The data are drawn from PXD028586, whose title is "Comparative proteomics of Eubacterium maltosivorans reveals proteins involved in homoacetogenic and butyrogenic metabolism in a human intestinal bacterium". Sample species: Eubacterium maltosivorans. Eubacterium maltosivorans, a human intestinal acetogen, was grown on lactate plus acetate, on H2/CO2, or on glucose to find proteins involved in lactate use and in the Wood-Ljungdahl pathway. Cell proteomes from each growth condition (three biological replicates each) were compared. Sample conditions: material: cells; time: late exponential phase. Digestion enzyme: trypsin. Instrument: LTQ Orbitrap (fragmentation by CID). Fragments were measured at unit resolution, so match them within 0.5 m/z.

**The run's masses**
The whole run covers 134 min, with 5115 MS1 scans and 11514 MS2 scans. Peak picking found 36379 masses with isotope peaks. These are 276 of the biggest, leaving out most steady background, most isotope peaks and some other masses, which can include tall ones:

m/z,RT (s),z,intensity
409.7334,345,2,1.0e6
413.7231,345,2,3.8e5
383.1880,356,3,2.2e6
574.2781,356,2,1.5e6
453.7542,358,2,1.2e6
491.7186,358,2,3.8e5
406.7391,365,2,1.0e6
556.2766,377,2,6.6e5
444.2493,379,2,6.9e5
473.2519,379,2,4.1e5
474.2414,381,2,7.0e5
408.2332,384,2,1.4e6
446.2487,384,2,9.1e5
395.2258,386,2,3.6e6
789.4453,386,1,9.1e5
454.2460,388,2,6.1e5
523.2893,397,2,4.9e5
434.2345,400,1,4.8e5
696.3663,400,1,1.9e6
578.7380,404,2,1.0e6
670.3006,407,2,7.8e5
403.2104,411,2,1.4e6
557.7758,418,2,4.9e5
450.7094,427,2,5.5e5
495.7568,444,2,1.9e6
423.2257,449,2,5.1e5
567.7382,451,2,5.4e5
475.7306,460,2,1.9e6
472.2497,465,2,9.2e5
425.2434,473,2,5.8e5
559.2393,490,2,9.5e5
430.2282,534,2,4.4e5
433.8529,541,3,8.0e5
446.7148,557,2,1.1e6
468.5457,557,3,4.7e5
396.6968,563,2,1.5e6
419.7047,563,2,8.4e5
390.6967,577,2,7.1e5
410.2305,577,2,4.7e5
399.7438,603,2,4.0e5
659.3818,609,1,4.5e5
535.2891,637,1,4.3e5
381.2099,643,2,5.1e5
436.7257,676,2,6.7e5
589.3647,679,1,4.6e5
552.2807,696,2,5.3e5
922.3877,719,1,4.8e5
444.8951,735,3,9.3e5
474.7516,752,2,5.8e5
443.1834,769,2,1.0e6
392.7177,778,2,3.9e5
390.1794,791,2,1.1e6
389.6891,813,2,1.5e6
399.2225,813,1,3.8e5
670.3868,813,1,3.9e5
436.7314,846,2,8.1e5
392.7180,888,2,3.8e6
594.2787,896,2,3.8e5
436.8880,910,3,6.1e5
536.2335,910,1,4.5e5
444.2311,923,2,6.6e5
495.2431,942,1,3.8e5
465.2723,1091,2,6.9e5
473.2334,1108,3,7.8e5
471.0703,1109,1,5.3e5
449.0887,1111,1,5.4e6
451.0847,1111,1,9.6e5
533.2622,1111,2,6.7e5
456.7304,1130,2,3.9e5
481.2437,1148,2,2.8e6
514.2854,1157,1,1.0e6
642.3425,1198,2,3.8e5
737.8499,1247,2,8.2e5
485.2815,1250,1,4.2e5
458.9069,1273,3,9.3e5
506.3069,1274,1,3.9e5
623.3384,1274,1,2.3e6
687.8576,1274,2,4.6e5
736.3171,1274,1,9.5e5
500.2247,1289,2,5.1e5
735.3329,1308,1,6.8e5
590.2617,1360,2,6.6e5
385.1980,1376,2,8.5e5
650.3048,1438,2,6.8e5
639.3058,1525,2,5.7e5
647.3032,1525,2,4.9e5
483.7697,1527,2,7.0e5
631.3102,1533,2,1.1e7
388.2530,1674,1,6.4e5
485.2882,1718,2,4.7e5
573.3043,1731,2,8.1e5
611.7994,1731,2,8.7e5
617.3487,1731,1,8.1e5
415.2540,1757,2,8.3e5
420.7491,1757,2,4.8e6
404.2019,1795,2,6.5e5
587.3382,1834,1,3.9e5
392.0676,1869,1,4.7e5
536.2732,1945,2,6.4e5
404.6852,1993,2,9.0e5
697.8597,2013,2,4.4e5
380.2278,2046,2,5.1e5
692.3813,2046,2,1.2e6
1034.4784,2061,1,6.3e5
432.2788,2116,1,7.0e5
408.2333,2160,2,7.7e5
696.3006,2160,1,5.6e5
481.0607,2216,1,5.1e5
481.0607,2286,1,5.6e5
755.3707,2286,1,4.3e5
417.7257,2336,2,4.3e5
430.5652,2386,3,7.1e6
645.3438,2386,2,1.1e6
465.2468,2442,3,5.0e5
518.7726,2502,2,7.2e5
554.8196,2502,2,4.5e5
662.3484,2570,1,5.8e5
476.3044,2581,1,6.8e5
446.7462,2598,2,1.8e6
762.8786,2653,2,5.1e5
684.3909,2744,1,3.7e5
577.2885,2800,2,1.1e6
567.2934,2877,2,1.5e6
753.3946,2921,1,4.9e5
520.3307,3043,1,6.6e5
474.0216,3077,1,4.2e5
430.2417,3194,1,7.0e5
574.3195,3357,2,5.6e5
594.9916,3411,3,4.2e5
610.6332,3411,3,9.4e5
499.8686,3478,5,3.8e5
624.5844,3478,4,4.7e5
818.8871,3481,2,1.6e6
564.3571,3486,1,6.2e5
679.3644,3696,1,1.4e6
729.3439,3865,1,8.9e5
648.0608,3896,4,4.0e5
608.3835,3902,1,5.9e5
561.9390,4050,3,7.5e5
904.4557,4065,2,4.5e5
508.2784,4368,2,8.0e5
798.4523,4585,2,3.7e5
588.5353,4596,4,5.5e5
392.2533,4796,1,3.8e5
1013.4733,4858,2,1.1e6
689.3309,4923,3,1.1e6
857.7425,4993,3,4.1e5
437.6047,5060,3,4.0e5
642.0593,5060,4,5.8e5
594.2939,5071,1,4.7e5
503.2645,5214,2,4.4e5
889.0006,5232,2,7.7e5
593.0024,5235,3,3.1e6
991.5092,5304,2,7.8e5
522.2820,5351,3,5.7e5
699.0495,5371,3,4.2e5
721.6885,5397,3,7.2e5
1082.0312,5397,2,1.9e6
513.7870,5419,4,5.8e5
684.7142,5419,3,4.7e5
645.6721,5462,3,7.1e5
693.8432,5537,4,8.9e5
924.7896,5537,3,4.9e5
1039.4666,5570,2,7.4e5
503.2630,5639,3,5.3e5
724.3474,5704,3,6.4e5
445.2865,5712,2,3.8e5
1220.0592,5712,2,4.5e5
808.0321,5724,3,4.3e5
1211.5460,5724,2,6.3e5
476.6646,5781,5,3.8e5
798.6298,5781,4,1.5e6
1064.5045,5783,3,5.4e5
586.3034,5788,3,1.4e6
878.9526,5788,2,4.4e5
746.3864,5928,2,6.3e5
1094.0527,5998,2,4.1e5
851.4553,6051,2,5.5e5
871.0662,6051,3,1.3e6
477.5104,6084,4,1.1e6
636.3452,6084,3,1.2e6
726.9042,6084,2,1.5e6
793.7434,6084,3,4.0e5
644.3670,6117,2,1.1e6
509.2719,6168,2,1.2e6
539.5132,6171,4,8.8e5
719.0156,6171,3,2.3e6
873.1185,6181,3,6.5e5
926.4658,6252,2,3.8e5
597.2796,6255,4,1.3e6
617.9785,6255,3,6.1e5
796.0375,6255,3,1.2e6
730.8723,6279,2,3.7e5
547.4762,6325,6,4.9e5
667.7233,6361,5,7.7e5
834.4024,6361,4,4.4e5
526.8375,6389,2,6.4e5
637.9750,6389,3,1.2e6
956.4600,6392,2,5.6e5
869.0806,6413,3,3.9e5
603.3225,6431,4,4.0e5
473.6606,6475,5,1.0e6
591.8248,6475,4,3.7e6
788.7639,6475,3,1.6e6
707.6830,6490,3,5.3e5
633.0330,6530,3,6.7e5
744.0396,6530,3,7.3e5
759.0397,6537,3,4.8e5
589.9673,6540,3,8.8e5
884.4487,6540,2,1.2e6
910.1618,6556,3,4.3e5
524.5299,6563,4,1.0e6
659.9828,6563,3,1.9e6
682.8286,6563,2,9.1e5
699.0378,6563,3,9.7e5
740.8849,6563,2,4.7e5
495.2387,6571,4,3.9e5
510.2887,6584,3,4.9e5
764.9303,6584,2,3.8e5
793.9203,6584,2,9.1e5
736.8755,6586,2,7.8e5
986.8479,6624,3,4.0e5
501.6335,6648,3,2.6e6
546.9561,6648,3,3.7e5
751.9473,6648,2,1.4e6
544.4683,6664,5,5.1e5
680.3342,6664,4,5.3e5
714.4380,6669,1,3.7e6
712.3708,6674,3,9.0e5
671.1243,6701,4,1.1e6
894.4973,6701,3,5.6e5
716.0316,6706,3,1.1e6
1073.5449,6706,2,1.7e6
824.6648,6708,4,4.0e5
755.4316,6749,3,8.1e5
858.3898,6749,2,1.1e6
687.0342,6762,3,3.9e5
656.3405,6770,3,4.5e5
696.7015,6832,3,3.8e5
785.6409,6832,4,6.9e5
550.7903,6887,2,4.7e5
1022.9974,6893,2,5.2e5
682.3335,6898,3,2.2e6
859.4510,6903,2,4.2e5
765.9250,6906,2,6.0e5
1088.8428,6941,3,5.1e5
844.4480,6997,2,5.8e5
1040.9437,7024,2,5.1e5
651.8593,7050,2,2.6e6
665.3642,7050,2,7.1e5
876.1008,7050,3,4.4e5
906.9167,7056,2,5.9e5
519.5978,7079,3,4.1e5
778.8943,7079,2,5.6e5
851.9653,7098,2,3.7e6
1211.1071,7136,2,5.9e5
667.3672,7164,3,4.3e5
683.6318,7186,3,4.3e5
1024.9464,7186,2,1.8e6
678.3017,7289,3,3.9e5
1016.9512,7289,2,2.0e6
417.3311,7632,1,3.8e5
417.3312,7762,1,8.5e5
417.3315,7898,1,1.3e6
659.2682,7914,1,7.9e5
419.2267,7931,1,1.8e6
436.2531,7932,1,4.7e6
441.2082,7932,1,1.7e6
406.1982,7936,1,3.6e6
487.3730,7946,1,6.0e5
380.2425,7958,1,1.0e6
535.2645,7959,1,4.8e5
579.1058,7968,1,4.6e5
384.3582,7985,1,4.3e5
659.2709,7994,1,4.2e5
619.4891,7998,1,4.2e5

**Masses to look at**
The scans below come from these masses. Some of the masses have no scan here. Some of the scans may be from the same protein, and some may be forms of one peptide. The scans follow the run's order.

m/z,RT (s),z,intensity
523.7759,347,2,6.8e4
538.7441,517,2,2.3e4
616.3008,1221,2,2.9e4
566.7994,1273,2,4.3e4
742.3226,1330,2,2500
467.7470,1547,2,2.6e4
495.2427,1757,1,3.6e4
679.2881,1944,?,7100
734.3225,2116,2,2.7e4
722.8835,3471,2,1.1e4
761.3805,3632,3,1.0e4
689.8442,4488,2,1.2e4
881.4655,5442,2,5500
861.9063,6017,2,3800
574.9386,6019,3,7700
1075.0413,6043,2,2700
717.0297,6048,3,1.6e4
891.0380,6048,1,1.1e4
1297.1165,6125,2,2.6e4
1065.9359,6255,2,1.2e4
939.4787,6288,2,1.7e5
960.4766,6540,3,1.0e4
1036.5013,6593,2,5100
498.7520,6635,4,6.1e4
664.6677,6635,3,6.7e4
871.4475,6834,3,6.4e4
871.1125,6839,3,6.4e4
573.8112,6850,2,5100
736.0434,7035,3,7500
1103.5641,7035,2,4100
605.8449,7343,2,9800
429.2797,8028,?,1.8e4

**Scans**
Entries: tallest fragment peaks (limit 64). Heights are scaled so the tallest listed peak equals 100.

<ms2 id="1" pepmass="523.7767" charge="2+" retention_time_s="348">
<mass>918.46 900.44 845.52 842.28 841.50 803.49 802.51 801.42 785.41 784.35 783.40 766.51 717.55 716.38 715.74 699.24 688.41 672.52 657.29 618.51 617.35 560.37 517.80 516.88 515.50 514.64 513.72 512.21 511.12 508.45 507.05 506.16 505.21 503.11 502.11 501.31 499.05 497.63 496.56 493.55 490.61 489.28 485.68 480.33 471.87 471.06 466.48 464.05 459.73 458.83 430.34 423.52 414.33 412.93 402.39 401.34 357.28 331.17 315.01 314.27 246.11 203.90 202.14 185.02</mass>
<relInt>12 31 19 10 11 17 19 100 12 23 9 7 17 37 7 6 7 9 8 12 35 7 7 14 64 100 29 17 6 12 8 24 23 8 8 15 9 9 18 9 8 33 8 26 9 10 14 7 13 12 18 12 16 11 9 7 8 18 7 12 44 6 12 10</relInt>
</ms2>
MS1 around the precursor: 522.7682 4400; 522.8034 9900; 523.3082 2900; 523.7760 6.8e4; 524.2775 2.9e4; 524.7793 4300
ID: SNEVKNEVK
Posterior probability: 99%
Lower-ranked matches: none
Protein: V-type ATP synthase alpha chain (atpA, A0A4P9C5I3)
Peak labels: 185.02 (b2-NH3), 202.14 (b2), 246.11 (y2), 331.17 (b3), 401.34 (b7 2+), 430.34 (b4), 480.33 (y8 2+), 489.28 (y4), 514.64 (p-H2O 2+), 617.35 (y5), 618.51 (y5 iso1), 716.38 (y6), 717.55 (y6 iso1), 783.40 (b7-H2O), 784.35 (b7-NH3), 785.41 (b7-NH3 iso1), 801.42 (b7), 802.51 (b7 iso1), 845.52 (y7), 900.44 (b8)

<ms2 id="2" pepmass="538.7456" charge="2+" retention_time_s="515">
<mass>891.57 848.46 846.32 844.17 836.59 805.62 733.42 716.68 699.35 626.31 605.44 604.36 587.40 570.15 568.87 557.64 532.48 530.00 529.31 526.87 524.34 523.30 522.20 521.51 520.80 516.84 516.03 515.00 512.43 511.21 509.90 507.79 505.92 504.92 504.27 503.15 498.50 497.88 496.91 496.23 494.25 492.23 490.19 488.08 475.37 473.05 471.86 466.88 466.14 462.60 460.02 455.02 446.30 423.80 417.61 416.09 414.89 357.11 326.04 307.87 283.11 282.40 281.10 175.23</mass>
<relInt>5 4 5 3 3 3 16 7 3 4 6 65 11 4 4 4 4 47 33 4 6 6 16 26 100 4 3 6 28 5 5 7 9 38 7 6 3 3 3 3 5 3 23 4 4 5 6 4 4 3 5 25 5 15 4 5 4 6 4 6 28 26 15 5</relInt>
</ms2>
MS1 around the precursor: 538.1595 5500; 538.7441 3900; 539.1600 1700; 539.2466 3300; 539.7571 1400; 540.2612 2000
ID: ETLENGEER
Posterior probability: 98%
Lower-ranked matches: none
Protein: Glycine--tRNA ligase (glyQS, A0A4P9CCK3)
Peak labels: 175.23 (y1), 423.80 (y7 2+), 490.19 (y4), 530.00 (p-H2O 2+), 587.40 (b5), 604.36 (y5), 605.44 (y5 iso1), 626.31 (b6-H2O), 733.42 (y6)

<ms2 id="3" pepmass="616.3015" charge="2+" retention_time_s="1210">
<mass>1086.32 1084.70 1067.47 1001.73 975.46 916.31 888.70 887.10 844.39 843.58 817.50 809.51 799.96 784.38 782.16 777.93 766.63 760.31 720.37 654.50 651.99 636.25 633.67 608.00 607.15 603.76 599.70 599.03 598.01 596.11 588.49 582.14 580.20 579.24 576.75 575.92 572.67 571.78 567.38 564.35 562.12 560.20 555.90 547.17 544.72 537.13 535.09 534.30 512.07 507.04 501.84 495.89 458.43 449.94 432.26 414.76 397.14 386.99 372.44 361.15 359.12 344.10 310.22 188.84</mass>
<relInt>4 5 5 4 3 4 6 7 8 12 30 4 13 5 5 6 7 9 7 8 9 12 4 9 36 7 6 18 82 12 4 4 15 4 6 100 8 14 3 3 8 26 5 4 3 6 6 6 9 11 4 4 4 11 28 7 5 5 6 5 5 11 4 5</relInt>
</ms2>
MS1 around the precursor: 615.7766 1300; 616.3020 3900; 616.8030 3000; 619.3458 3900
ID: EADVGTVQPGMK
Posterior probability: 90%
Lower-ranked matches: none
Protein: YknX-like beta-barrel domain-containing protein (CPZ25_001390, A0A4V1GLJ6)
Peak labels: 397.14 (b4-H2O), 432.26 (y4), 449.94 (y9-H2O 2+), 560.20 (y5), 607.15 (p-H2O 2+), 760.31 (y7), 782.16 (b8-H2O), 817.50 (y8), 916.31 (y9), 1067.47 (b11-H2O)

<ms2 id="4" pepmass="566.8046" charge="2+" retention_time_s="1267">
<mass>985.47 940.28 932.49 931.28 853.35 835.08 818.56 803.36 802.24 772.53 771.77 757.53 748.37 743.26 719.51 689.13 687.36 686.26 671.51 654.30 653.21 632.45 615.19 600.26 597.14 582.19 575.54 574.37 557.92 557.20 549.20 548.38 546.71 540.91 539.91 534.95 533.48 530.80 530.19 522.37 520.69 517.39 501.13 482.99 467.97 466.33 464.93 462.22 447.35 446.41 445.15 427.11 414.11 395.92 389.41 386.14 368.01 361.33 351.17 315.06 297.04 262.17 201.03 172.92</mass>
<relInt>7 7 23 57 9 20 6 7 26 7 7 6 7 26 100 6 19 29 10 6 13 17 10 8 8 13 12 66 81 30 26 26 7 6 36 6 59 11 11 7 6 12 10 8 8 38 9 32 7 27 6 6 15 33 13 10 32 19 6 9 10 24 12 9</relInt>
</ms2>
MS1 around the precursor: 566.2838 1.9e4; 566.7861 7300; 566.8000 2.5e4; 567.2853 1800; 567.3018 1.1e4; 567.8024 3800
ID: EANVSVATVSR
Posterior probability: 99%
Lower-ranked matches: none
Protein: LacI family transcriptional regulator (CPZ25_001705, A0A4V1GLK2)
Peak labels: 201.03 (b2), 262.17 (y2), 297.04 (b3-H2O), 315.06 (b3), 361.33 (y3), 386.14 (a4), 414.11 (b4), 445.15 (y4-NH3), 462.22 (y4), 501.13 (b5), 533.48 (y5), 557.92 (p-H2O 2+), 582.19 (b6-H2O), 600.26 (b6), 632.45 (y6), 671.51 (b7), 719.51 (y7), 818.56 (y8), 853.35 (b9-H2O), 985.47 (y10-H2O)

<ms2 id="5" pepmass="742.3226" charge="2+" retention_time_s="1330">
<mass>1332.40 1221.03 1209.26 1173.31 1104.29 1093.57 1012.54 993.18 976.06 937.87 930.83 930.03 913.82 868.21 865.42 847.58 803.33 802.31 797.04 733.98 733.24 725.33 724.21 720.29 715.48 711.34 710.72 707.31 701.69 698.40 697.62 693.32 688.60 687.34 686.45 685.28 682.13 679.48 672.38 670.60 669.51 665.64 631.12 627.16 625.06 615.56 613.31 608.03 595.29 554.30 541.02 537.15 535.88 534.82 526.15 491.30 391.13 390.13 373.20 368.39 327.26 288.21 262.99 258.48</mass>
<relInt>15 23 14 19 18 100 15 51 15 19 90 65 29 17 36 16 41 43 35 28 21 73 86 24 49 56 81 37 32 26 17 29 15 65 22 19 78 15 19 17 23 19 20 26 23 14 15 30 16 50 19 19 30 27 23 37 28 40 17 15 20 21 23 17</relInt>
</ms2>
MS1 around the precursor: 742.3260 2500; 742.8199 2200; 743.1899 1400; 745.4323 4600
ID: DM[+15.9949]QYQDPVTNEK
Posterior probability: 99%
Lower-ranked matches: none
Protein: Glycine--tRNA ligase (glyQS, A0A4P9CCK3)
Peak labels: 262.99 (b2), 373.20 (b3-H2O or y3-NH3), 390.13 (y3), 491.30 (y4), 526.15 (a4), 537.15 (b4-NH3), 554.30 (b4), 682.13 (b5), 687.34 (y6), 733.24 (p-H2O 2+), 797.04 (b6), 802.31 (y7), 993.18 (b8), 1093.57 (y9)

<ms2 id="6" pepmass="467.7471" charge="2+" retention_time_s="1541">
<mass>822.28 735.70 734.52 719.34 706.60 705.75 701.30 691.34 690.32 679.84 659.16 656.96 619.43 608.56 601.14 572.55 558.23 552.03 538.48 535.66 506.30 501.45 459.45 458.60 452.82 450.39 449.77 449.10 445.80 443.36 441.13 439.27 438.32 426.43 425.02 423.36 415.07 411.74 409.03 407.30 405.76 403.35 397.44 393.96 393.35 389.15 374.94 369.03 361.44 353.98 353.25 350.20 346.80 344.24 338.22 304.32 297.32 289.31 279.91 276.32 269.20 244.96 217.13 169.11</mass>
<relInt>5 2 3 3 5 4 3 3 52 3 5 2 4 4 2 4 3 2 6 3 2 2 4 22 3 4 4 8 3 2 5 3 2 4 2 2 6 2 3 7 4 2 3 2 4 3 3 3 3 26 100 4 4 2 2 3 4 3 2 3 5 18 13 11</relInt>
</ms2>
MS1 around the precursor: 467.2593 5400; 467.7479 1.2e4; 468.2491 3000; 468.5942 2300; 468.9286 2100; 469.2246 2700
ID: IMAETLEK
Posterior probability: 25%
Lower-ranked matches: none
Protein: Glutamate decarboxylase (CPZ25_017700, A0A4P9CDW7), if the peptide is right
Peak labels: 217.13 (a2), 244.96 (b2), 389.15 (y3), 458.60 (p-H2O 2+), 659.16 (b6), 690.32 (y6), 691.34 (y6 iso1)

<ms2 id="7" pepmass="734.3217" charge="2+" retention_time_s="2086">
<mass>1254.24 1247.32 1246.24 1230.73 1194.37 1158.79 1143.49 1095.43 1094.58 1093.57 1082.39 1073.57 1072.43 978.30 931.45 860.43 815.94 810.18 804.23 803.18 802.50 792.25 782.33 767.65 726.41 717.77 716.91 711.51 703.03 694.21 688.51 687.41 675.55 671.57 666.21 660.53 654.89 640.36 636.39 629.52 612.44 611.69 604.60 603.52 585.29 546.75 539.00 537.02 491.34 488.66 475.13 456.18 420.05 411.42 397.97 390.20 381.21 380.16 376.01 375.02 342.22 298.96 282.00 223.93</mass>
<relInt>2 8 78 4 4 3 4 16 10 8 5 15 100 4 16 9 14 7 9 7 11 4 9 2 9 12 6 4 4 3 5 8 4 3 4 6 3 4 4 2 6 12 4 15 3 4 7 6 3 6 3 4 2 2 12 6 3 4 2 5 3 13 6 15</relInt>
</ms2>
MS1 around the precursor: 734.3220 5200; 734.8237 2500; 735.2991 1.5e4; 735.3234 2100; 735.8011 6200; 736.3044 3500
Relative to scan 5, the neutral mass is about 16.00 Da lighter. Recurring here: scan 5's y3, y4, y6, y7 and y9. Moved by the same mass: scan 5's b5 to 666.21.
ID: DMQYQDPVTNEK
Posterior probability: 90%
Lower-ranked matches: none
Protein: Glycine--tRNA ligase (glyQS, A0A4P9CCK3)
Peak labels: 375.02 (b3), 390.20 (y3), 491.34 (y4), 611.69 (y10 2+), 666.21 (b5), 687.41 (y6), 802.50 (y7), 860.43 (b7-H2O), 1093.57 (y9)

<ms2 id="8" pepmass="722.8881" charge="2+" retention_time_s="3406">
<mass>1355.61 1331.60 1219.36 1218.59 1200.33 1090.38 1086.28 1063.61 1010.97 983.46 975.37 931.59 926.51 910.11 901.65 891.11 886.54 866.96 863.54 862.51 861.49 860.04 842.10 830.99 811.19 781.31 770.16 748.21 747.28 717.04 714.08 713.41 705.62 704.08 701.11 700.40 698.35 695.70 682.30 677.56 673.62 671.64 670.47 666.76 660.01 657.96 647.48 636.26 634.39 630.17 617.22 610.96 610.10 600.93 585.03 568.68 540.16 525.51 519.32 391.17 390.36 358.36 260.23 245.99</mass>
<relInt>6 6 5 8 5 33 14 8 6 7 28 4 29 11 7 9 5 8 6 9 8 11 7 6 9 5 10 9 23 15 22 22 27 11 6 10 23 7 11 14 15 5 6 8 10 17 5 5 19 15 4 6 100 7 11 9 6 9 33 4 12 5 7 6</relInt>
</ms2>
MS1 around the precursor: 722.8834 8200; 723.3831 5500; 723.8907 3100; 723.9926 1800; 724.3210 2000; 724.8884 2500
ID: LIKDDLLDEGSAR
Posterior probability: 99%
Lower-ranked matches: none
Protein: Glutamate decarboxylase (CPZ25_017700, A0A4P9CDW7)
Peak labels: 245.99 (y2), 390.36 (y4), 391.17 (y4 iso1), 519.32 (y5), 585.03 (b5), 610.10 (y11 2+), 617.22 (y6-NH3), 634.39 (y6), 666.76 (y12 2+), 698.35 (b6), 714.08 (p-H2O 2+), 747.28 (y7), 748.21 (y7 iso1), 811.19 (b7), 926.51 (b8), 975.37 (y9), 1090.38 (y10), 1218.59 (y11), 1331.60 (y12)

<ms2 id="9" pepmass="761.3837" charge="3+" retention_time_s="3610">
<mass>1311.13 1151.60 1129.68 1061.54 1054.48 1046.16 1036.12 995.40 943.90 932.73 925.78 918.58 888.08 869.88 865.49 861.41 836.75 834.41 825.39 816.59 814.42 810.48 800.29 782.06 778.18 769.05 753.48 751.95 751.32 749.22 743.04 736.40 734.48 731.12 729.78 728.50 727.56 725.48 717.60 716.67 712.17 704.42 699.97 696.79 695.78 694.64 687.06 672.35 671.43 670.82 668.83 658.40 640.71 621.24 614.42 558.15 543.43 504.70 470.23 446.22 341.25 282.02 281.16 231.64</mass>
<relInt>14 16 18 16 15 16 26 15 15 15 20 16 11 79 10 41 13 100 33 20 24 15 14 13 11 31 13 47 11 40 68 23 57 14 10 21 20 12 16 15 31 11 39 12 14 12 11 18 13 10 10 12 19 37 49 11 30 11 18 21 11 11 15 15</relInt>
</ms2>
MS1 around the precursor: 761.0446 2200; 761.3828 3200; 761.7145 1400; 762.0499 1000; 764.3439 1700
ID: TDATGDKEYTGTVQSIAPTAVR isolated at M+1
Posterior probability: 90%
Lower-ranked matches: none
Protein: YknX-like beta-barrel domain-containing protein (CPZ25_001390, A0A4V1GLJ6)
Peak labels: 446.22 (y4 or b5), 543.43 (y5), 614.42 (y6), 621.24 (b12 2+), 671.43 (b7-H2O), 672.35 (b7-NH3), 725.48 (b14-H2O 2+), 727.56 (y7), 734.48 (b14 2+), 769.05 (b15-H2O 2+), 778.18 (b15 2+), 800.29 (b8-H2O), 814.42 (y8), 825.39 (b16-H2O 2+), 834.41 (b16 2+), 869.88 (b17 2+), 918.58 (b18 2+ or y17 2+), 1054.48 (b21 2+ or a10)

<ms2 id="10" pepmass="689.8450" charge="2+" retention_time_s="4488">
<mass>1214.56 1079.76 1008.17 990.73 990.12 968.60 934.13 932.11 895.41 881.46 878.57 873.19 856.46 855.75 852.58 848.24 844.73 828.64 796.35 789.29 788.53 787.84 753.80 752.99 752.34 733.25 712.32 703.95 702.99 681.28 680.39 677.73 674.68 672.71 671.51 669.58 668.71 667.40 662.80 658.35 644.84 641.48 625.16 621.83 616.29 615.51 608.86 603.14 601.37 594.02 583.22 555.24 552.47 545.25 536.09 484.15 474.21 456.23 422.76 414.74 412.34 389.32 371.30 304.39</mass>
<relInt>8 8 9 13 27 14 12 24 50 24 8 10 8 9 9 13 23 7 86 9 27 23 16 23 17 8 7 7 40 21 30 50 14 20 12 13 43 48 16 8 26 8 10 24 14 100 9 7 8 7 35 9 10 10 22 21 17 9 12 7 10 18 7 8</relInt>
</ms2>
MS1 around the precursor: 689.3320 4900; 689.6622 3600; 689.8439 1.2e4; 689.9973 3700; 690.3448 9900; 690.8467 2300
ID: ALDALVEDYNQK
Posterior probability: 99%
Lower-ranked matches: none
Protein: Glutamate decarboxylase (CPZ25_017700, A0A4P9CDW7)
Peak labels: 389.32 (y3), 456.23 (a5), 484.15 (b5), 552.47 (y4), 583.22 (b6), 667.40 (y5), 712.32 (b7), 796.35 (y6), 895.41 (y7), 1079.76 (y9), 1214.56 (b11-H2O)

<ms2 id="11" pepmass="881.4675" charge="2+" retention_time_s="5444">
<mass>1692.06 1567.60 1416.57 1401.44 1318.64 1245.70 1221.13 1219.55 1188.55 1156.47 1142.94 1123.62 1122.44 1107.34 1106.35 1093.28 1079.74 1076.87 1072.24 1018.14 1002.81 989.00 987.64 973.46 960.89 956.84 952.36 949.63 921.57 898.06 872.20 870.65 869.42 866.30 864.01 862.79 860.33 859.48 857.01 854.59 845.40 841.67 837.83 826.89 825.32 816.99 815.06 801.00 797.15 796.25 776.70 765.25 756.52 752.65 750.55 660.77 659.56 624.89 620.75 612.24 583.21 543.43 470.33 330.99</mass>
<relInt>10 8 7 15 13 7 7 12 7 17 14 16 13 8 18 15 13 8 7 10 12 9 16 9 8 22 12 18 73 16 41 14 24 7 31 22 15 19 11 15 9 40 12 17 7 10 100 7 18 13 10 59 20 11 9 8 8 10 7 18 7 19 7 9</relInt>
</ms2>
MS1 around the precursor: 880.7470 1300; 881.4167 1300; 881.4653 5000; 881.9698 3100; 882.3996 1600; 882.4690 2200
ID: SSGVIVLPKEEVYQVD
Posterior probability: 98%
Lower-ranked matches: none
Protein: Amino acid-binding protein (CPZ25_004275, A0A4P9C5E1)
Peak labels: 330.99 (b4), 659.56 (y11 2+), 765.25 (b14 2+), 815.06 (b15 2+), 837.83 (y15 2+), 872.20 (p-H2O 2+), 1106.35 (y9), 1107.34 (y9 iso1), 1122.44 (b11-NH3), 1219.55 (y10), 1318.64 (y11), 1401.44 (b13)

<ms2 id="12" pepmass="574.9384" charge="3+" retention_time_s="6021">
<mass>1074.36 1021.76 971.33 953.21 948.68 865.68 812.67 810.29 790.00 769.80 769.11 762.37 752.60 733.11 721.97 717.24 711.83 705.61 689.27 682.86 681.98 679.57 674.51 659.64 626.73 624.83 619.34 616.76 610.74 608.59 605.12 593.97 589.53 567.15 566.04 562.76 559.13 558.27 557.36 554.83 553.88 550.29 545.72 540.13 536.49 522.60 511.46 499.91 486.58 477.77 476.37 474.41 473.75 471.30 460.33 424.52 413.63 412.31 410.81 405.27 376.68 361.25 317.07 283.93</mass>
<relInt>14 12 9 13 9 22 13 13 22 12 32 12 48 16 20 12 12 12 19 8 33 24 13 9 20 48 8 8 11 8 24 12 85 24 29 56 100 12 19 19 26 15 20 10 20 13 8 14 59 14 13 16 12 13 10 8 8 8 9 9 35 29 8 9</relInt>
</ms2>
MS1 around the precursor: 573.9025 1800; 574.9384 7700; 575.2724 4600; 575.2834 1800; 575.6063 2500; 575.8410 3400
ID: DANKEWNLYDLADR
Posterior probability: 99%
Lower-ranked matches: none
Protein: Glutamate decarboxylase (CPZ25_017700, A0A4P9CDW7)
Peak labels: 361.25 (y3), 424.52 (y7-H2O 2+), 474.41 (y4), 486.58 (b8 2+), 559.13 (b9-H2O 2+), 589.53 (y5), 616.76 (b10-H2O 2+), 681.98 (b11 2+), 752.60 (y6), 769.11 (y12 2+), 865.68 (y7)

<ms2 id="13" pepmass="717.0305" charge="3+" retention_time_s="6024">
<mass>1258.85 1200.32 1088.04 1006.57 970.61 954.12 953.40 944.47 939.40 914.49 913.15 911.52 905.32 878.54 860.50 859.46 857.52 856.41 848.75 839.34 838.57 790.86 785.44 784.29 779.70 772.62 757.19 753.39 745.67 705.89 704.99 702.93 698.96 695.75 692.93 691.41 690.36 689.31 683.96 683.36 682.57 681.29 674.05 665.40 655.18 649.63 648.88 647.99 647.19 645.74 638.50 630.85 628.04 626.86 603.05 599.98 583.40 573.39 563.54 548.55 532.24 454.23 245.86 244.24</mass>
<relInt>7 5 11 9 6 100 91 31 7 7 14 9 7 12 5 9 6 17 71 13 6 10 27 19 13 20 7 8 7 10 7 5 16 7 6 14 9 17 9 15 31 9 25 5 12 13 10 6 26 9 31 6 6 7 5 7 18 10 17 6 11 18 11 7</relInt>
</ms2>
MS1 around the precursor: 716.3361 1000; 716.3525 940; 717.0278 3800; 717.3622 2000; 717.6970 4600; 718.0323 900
ID: DRYLTPIFGTEASDEPLPK
Posterior probability: 99%
Lower-ranked matches: none
Protein: Glutamate decarboxylase (CPZ25_017700, A0A4P9CDW7)
Peak labels: 454.23 (y4), 532.24 (b9 2+), 548.55 (b4), 563.54 (y11-H2O 2+), 583.40 (y5), 638.50 (b11-H2O 2+), 645.74 (y12 2+), 647.19 (b11 2+), 674.05 (b12-H2O 2+), 681.29 (y6-NH3), 682.57 (b12 2+), 784.29 (b14 2+), 785.44 (y7), 838.57 (y8-H2O), 839.34 (y8-NH3 or b15-H2O 2+), 848.75 (b15 2+), 856.41 (y8), 857.52 (y8 iso1), 859.46 (b7), 860.50 (b7 iso1), 939.40 (y17 2+), 944.47 (b17-H2O 2+), 953.40 (b17 2+), 1006.57 (b8)

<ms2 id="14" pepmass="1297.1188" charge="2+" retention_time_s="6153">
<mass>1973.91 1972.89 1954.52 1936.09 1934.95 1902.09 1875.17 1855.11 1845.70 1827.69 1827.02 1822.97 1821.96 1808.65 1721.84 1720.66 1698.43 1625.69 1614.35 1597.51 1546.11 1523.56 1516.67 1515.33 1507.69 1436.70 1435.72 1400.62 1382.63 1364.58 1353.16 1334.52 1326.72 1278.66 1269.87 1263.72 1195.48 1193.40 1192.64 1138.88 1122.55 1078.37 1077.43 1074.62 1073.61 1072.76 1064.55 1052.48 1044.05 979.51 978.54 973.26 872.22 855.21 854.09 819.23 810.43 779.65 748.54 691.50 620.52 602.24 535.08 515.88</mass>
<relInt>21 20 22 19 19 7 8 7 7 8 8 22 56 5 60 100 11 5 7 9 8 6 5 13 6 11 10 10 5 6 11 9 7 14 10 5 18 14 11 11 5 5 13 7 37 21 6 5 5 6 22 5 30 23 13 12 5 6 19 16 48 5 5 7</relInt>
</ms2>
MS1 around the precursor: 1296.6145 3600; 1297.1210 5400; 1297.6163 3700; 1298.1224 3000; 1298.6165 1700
ID: no peptide assigned

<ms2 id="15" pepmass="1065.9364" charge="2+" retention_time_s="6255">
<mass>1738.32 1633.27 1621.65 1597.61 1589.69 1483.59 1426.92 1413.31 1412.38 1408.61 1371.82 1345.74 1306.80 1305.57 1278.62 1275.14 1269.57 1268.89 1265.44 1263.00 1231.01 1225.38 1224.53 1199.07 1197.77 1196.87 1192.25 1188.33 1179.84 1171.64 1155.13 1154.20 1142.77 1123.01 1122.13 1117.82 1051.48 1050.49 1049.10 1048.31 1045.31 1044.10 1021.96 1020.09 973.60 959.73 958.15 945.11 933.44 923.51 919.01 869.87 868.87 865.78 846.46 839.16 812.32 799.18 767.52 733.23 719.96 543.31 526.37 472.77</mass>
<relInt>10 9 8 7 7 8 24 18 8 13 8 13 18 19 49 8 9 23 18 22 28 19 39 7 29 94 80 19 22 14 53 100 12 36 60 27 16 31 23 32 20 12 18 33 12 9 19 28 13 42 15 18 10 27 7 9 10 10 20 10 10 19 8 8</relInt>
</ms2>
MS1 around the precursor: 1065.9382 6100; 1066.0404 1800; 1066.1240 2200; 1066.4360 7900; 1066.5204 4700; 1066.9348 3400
ID: unknown

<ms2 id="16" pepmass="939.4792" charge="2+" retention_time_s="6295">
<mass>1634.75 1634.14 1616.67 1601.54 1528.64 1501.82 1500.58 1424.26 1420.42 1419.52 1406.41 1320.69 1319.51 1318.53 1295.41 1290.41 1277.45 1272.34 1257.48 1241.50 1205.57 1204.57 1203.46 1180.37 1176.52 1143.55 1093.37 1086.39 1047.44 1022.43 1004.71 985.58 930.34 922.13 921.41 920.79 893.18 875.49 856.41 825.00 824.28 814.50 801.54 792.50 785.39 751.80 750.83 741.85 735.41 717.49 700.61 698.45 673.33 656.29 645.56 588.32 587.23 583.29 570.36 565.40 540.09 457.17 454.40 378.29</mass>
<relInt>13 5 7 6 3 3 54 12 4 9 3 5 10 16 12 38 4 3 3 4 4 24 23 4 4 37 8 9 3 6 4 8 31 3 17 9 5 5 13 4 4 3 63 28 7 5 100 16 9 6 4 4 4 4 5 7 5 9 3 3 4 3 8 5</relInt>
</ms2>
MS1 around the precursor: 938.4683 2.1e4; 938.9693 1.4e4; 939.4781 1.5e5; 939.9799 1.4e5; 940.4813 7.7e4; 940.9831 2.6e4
Relative to scan 13, the neutral mass is about 271.13 Da lighter. The peaks in common include scan 13's y4, y5, y7 and y8. Moved by the same mass: scan 13's b7 to 588.32 (b5 here), b8 to 735.41 (b6 here).
ID: YLTPIFGTEASDEPLPK
Posterior probability: 99%
Lower-ranked matches: none
Protein: Glutamate decarboxylase (CPZ25_017700, A0A4P9CDW7)
Peak labels: 378.29 (b3), 454.40 (y4), 457.17 (b4-H2O), 565.40 (y5-H2O), 570.36 (b5-H2O), 583.29 (y5), 588.32 (b5), 698.45 (y6), 717.49 (b6-H2O), 735.41 (b6), 741.85 (y14-H2O 2+), 750.83 (y14 2+), 785.39 (y7), 792.50 (b7), 801.54 (y15 2+), 856.41 (y8), 875.49 (b8-H2O), 930.34 (p-H2O 2+), 985.58 (y9), 1022.43 (b9), 1086.39 (y10), 1093.37 (b10), 1143.55 (y11), 1180.37 (b11), 1277.45 (b12-H2O), 1290.41 (y12), 1295.41 (b12), 1500.58 (y14), 1616.67 (b15-H2O), 1634.75 (b15)

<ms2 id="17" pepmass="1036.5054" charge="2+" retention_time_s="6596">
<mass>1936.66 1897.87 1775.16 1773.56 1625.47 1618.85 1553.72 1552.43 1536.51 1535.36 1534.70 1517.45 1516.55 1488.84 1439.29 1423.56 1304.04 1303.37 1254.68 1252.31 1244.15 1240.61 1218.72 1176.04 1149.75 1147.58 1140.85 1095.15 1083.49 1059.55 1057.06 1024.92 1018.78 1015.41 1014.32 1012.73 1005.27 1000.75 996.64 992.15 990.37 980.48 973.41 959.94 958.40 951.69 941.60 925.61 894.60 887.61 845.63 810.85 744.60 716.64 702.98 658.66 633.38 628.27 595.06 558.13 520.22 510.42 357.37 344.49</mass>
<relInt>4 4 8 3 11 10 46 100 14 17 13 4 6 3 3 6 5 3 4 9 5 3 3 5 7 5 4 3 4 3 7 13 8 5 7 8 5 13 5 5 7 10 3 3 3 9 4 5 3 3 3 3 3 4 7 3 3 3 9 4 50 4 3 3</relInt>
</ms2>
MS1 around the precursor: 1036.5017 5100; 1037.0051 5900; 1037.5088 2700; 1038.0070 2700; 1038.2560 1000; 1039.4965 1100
ID: GLQGVTFNDSQYEIPFEK
Posterior probability: 99%
Lower-ranked matches: none
Protein: Nickel ABC transporter, nickel/metallophore periplasmic binding protein (nikA, A0A4P9C5U5)
Peak labels: 520.22 (y4), 628.27 (y10 2+), 633.38 (y5), 951.69 (y16 2+), 1147.58 (b11), 1439.29 (b13), 1516.55 (y12), 1517.45 (y12 iso1), 1534.70 (b14-H2O), 1535.36 (b14-NH3), 1536.51 (b14-NH3 iso1), 1552.43 (b14), 1773.56 (y15)

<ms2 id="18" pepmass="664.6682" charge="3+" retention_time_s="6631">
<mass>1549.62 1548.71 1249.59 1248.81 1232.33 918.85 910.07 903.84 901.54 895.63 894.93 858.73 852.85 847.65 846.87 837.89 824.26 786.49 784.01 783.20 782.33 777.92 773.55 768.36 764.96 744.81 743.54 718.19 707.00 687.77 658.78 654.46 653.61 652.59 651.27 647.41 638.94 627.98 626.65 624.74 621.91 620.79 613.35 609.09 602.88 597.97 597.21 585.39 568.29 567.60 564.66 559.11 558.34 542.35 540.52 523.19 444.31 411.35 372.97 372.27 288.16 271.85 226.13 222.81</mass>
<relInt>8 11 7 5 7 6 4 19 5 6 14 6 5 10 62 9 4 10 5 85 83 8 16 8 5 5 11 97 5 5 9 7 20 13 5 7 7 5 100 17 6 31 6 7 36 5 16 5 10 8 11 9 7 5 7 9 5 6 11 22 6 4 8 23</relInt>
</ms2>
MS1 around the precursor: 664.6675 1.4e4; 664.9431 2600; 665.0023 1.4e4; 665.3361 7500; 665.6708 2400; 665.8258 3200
ID: DANKEWNLYDLADRIR
Posterior probability: 99%
Lower-ranked matches: none
Protein: Glutamate decarboxylase (CPZ25_017700, A0A4P9CDW7)
Peak labels: 222.81 (y3 2+), 288.16 (y2), 372.27 (y6 2+), 444.31 (y3), 542.35 (y4-NH3), 558.34 (b5), 564.66 (y13 3+), 602.88 (y14 3+), 613.35 (y5-NH3), 624.74 (y10 2+), 626.65 (y15 3+), 658.78 (p-H2O 3+), 718.19 (y11 2+), 743.54 (y6), 773.55 (y12-H2O 2+), 782.33 (y12 2+), 837.89 (y13-NH3 2+ or y13-H2O 2+), 846.87 (y13 2+), 852.85 (b14 2+), 894.93 (y14-NH3 2+ or y14-H2O 2+), 903.84 (y14 2+), 1248.81 (y10), 1249.59 (b10), 1548.71 (b13), 1549.62 (b13 iso1)

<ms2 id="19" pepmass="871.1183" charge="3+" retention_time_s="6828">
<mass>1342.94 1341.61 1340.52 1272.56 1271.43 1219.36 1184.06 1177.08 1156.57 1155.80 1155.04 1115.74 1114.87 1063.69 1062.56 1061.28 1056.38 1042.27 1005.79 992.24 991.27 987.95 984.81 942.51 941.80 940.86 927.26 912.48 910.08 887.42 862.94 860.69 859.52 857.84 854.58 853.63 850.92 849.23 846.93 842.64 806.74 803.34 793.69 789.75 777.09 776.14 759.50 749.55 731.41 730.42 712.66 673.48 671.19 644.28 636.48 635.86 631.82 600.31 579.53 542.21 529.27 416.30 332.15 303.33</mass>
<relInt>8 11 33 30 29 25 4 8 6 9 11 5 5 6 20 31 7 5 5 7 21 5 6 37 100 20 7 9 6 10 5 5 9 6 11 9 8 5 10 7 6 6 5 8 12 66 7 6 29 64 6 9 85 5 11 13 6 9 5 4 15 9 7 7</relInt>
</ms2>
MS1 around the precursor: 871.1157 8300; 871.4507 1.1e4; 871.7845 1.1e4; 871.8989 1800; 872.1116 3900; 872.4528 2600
ID: MKGWQVPAYPLPENLQDDIIQR
Posterior probability: 99%
Lower-ranked matches: none
Protein: Glutamate decarboxylase (CPZ25_017700, A0A4P9CDW7)
Peak labels: 416.30 (y3), 529.27 (y4), 636.48 (b11 2+), 644.28 (y5), 671.19 (y11 2+), 730.42 (b6), 731.41 (b6 iso1), 749.55 (b13 2+), 759.50 (y6), 776.14 (y13 2+), 862.94 (b15 2+), 887.42 (y7), 941.80 (y16 2+), 991.27 (y17 2+), 1061.28 (b9), 1155.04 (b20 2+), 1177.08 (y20 2+), 1219.36 (b21 2+), 1271.43 (b11), 1340.52 (y11), 1341.61 (y11 iso1)

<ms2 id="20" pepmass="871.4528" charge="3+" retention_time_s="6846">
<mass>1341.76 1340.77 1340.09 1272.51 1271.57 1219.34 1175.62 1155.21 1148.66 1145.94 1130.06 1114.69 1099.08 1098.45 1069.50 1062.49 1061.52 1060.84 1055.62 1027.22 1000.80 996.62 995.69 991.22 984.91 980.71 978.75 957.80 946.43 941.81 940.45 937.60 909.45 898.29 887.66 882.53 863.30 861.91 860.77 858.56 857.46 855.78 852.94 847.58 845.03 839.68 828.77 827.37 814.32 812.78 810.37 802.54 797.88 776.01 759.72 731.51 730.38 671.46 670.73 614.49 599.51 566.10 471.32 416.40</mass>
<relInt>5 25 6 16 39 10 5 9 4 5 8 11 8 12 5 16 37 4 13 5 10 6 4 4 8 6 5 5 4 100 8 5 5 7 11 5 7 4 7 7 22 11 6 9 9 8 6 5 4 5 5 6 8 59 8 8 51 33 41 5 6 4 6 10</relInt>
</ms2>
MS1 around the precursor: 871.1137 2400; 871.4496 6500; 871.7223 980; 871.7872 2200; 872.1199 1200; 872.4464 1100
ID: MKGWQVPAYPLPENLQDDIIQR isolated at M+1
Posterior probability: 90%
Lower-ranked matches: none
Protein: Glutamate decarboxylase (CPZ25_017700, A0A4P9CDW7)
Peak labels: 416.40 (y3), 670.73 (y11 2+), 730.38 (b6), 731.51 (b6 iso1), 776.01 (y13 2+), 797.88 (b14-H2O 2+ or b14-NH3 2+), 827.37 (b7), 857.46 (y14 2+), 863.30 (b15 2+), 887.66 (y7), 941.81 (y16 2+), 984.91 (b17 2+), 991.22 (y17 2+), 1000.80 (y8), 1061.52 (b9), 1062.49 (b9 iso1), 1098.45 (b19 2+), 1114.69 (y9), 1155.21 (b20 2+), 1219.34 (b21 2+), 1271.57 (b11), 1272.51 (b11 iso1), 1340.77 (y11), 1341.76 (y11 iso1)

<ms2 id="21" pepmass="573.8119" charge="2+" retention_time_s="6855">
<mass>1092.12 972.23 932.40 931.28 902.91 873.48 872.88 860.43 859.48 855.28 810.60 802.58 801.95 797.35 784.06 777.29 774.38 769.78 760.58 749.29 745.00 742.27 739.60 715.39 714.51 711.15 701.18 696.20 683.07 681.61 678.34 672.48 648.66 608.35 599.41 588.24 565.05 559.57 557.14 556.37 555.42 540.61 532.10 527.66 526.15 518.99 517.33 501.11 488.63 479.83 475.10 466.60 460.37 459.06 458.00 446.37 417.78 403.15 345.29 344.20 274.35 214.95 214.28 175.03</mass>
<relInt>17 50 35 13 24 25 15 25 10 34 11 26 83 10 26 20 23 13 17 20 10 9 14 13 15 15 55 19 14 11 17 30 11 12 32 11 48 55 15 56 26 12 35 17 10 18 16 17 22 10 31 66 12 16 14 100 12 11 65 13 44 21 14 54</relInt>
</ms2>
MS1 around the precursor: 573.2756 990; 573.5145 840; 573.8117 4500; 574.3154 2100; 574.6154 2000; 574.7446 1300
ID: DVMEILTAVR
Posterior probability: 99%
Lower-ranked matches: none
Protein: Gfo/Idh/MocA family oxidoreductase (CPZ25_003005, A0A4P9C6W1)
Peak labels: 175.03 (y1), 214.95 (b2), 274.35 (y2), 345.29 (y3), 446.37 (y4), 475.10 (b4), 559.57 (y5), 565.05 (p-H2O 2+), 588.24 (b5), 672.48 (y6), 701.18 (b6), 802.58 (b7), 873.48 (b8), 932.40 (y8)

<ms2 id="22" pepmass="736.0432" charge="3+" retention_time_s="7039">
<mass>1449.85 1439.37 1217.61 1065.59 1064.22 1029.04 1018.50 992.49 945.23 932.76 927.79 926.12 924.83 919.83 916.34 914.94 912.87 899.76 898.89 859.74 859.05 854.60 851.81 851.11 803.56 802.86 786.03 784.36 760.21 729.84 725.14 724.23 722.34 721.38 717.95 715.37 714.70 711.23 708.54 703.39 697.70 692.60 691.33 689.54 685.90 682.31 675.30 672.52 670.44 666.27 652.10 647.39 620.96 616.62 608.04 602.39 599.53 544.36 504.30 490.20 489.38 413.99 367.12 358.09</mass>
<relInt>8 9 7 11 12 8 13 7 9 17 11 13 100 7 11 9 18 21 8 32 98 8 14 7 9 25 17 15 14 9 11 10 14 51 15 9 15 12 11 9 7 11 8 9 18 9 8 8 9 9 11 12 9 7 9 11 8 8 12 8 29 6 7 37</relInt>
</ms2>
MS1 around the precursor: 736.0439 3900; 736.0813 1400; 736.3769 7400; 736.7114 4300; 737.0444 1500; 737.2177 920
ID: FVQESPYNVGLDAAILMNPK
Posterior probability: 99%
Lower-ranked matches: none
Protein: Glycine--tRNA ligase (glyQS, A0A4P9CCK3)
Peak labels: 358.09 (y3), 489.38 (y4), 490.20 (y4 iso1), 504.30 (b4), 602.39 (y5), 666.27 (b12-H2O 2+), 675.30 (b12 2+), 711.23 (b13 2+), 715.37 (y6), 760.21 (y14 2+), 802.86 (b15 2+), 851.81 (y16 2+), 859.05 (b16 2+), 924.83 (b17 2+), 1217.61 (b11-NH3)

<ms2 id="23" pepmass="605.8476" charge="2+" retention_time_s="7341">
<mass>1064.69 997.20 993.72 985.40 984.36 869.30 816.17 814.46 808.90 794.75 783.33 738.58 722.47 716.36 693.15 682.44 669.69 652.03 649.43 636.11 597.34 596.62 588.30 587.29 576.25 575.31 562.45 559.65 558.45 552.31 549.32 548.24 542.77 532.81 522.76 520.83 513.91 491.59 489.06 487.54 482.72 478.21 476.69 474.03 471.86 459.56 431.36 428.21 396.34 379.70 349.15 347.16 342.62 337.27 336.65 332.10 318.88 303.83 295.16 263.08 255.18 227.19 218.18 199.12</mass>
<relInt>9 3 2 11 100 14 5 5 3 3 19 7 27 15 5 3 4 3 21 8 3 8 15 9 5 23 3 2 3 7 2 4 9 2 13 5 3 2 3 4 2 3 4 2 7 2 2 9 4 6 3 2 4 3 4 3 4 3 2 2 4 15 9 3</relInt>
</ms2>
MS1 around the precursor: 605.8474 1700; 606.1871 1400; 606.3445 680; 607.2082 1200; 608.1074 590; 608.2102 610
ID: IIDFFFPIAK
Posterior probability: 99%
Lower-ranked matches: none
Protein: V-type ATP synthase alpha chain (atpA, A0A4P9C5I3)
Peak labels: 199.12 (a2), 218.18 (y2), 227.19 (b2), 428.21 (y4), 575.31 (y5), 576.25 (y5 iso1), 636.11 (b5), 722.47 (y6), 783.33 (b6), 869.30 (y7), 984.36 (y8), 985.40 (y8 iso1), 1064.69 (b9)

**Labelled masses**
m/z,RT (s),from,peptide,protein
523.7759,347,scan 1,SNEVKNEVK,atpA
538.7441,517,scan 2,ETLENGEER,glyQS
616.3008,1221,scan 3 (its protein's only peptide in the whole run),EADVGTVQPGMK,YknX-like beta-barrel domain-containing protein (A0A4V1GLJ6) (rests on one peptide)
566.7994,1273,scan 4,EANVSVATVSR,LacI family transcriptional regulator (A0A4V1GLK2)
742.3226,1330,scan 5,DM[+15.9949]QYQDPVTNEK,glyQS
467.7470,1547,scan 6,IMAETLEK (only a guess),"Glutamate decarboxylase (A0A4P9CDW7), if the peptide is right"
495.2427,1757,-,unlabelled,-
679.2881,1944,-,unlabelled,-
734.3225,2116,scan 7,DMQYQDPVTNEK,glyQS
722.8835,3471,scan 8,LIKDDLLDEGSAR,Glutamate decarboxylase (A0A4P9CDW7)
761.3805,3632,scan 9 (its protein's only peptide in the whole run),TDATGDKEYTGTVQSIAPTAVR isolated at M+1,YknX-like beta-barrel domain-containing protein (A0A4V1GLJ6) (rests on one peptide)
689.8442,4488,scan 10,ALDALVEDYNQK,Glutamate decarboxylase (A0A4P9CDW7)
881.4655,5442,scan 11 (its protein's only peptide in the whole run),SSGVIVLPKEEVYQVD,Amino acid-binding protein (A0A4P9C5E1) (rests on one peptide)
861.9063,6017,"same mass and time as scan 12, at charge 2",DANKEWNLYDLADR,Glutamate decarboxylase (A0A4P9CDW7)
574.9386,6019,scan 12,DANKEWNLYDLADR,Glutamate decarboxylase (A0A4P9CDW7)
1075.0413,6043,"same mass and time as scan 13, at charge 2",DRYLTPIFGTEASDEPLPK,Glutamate decarboxylase (A0A4P9CDW7)
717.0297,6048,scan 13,DRYLTPIFGTEASDEPLPK,Glutamate decarboxylase (A0A4P9CDW7)
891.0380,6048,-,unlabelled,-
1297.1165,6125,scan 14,unlabelled,-
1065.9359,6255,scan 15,unlabelled,-
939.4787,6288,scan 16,YLTPIFGTEASDEPLPK,Glutamate decarboxylase (A0A4P9CDW7)
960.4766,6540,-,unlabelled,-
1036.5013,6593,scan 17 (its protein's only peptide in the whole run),GLQGVTFNDSQYEIPFEK,nikA (rests on one peptide)
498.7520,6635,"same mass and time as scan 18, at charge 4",DANKEWNLYDLADRIR,Glutamate decarboxylase (A0A4P9CDW7)
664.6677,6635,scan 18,DANKEWNLYDLADRIR,Glutamate decarboxylase (A0A4P9CDW7)
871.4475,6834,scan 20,MKGWQVPAYPLPENLQDDIIQR isolated at M+1,Glutamate decarboxylase (A0A4P9CDW7)
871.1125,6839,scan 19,MKGWQVPAYPLPENLQDDIIQR,Glutamate decarboxylase (A0A4P9CDW7)
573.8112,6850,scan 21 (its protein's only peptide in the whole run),DVMEILTAVR,Gfo/Idh/MocA family oxidoreductase (A0A4P9C6W1) (rests on one peptide)
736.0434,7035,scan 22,FVQESPYNVGLDAAILMNPK,glyQS
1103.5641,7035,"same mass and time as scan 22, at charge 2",FVQESPYNVGLDAAILMNPK,glyQS
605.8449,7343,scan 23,IIDFFFPIAK,atpA
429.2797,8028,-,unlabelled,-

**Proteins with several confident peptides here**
- Scans 1 and 23: 2 peptides of V-type ATP synthase alpha chain (atpA, A0A4P9C5I3). These scans cover residues 2-10 and 223-232 of its 595 residues.
- Scans 2, 5, 7 and 22: 3 peptides of Glycine--tRNA ligase (glyQS, A0A4P9CCK3). These scans cover residues 54-73, 311-322 and 349-357 of its 461 residues.
- Scans 3 and 9: 2 peptides of YknX-like beta-barrel domain-containing protein (CPZ25_001390, A0A4V1GLJ6). These scans cover residues 155-166 and 171-192 of its 340 residues.
- Scans 8, 10, 12, 13, 16, 18, 19 and 20: 7 peptides of Glutamate decarboxylase (CPZ25_017700, A0A4P9CDW7). These scans cover residues 13-31, 47-59, 225-236 and 386-423 of its 472 residues. Scan 6 may belong here too.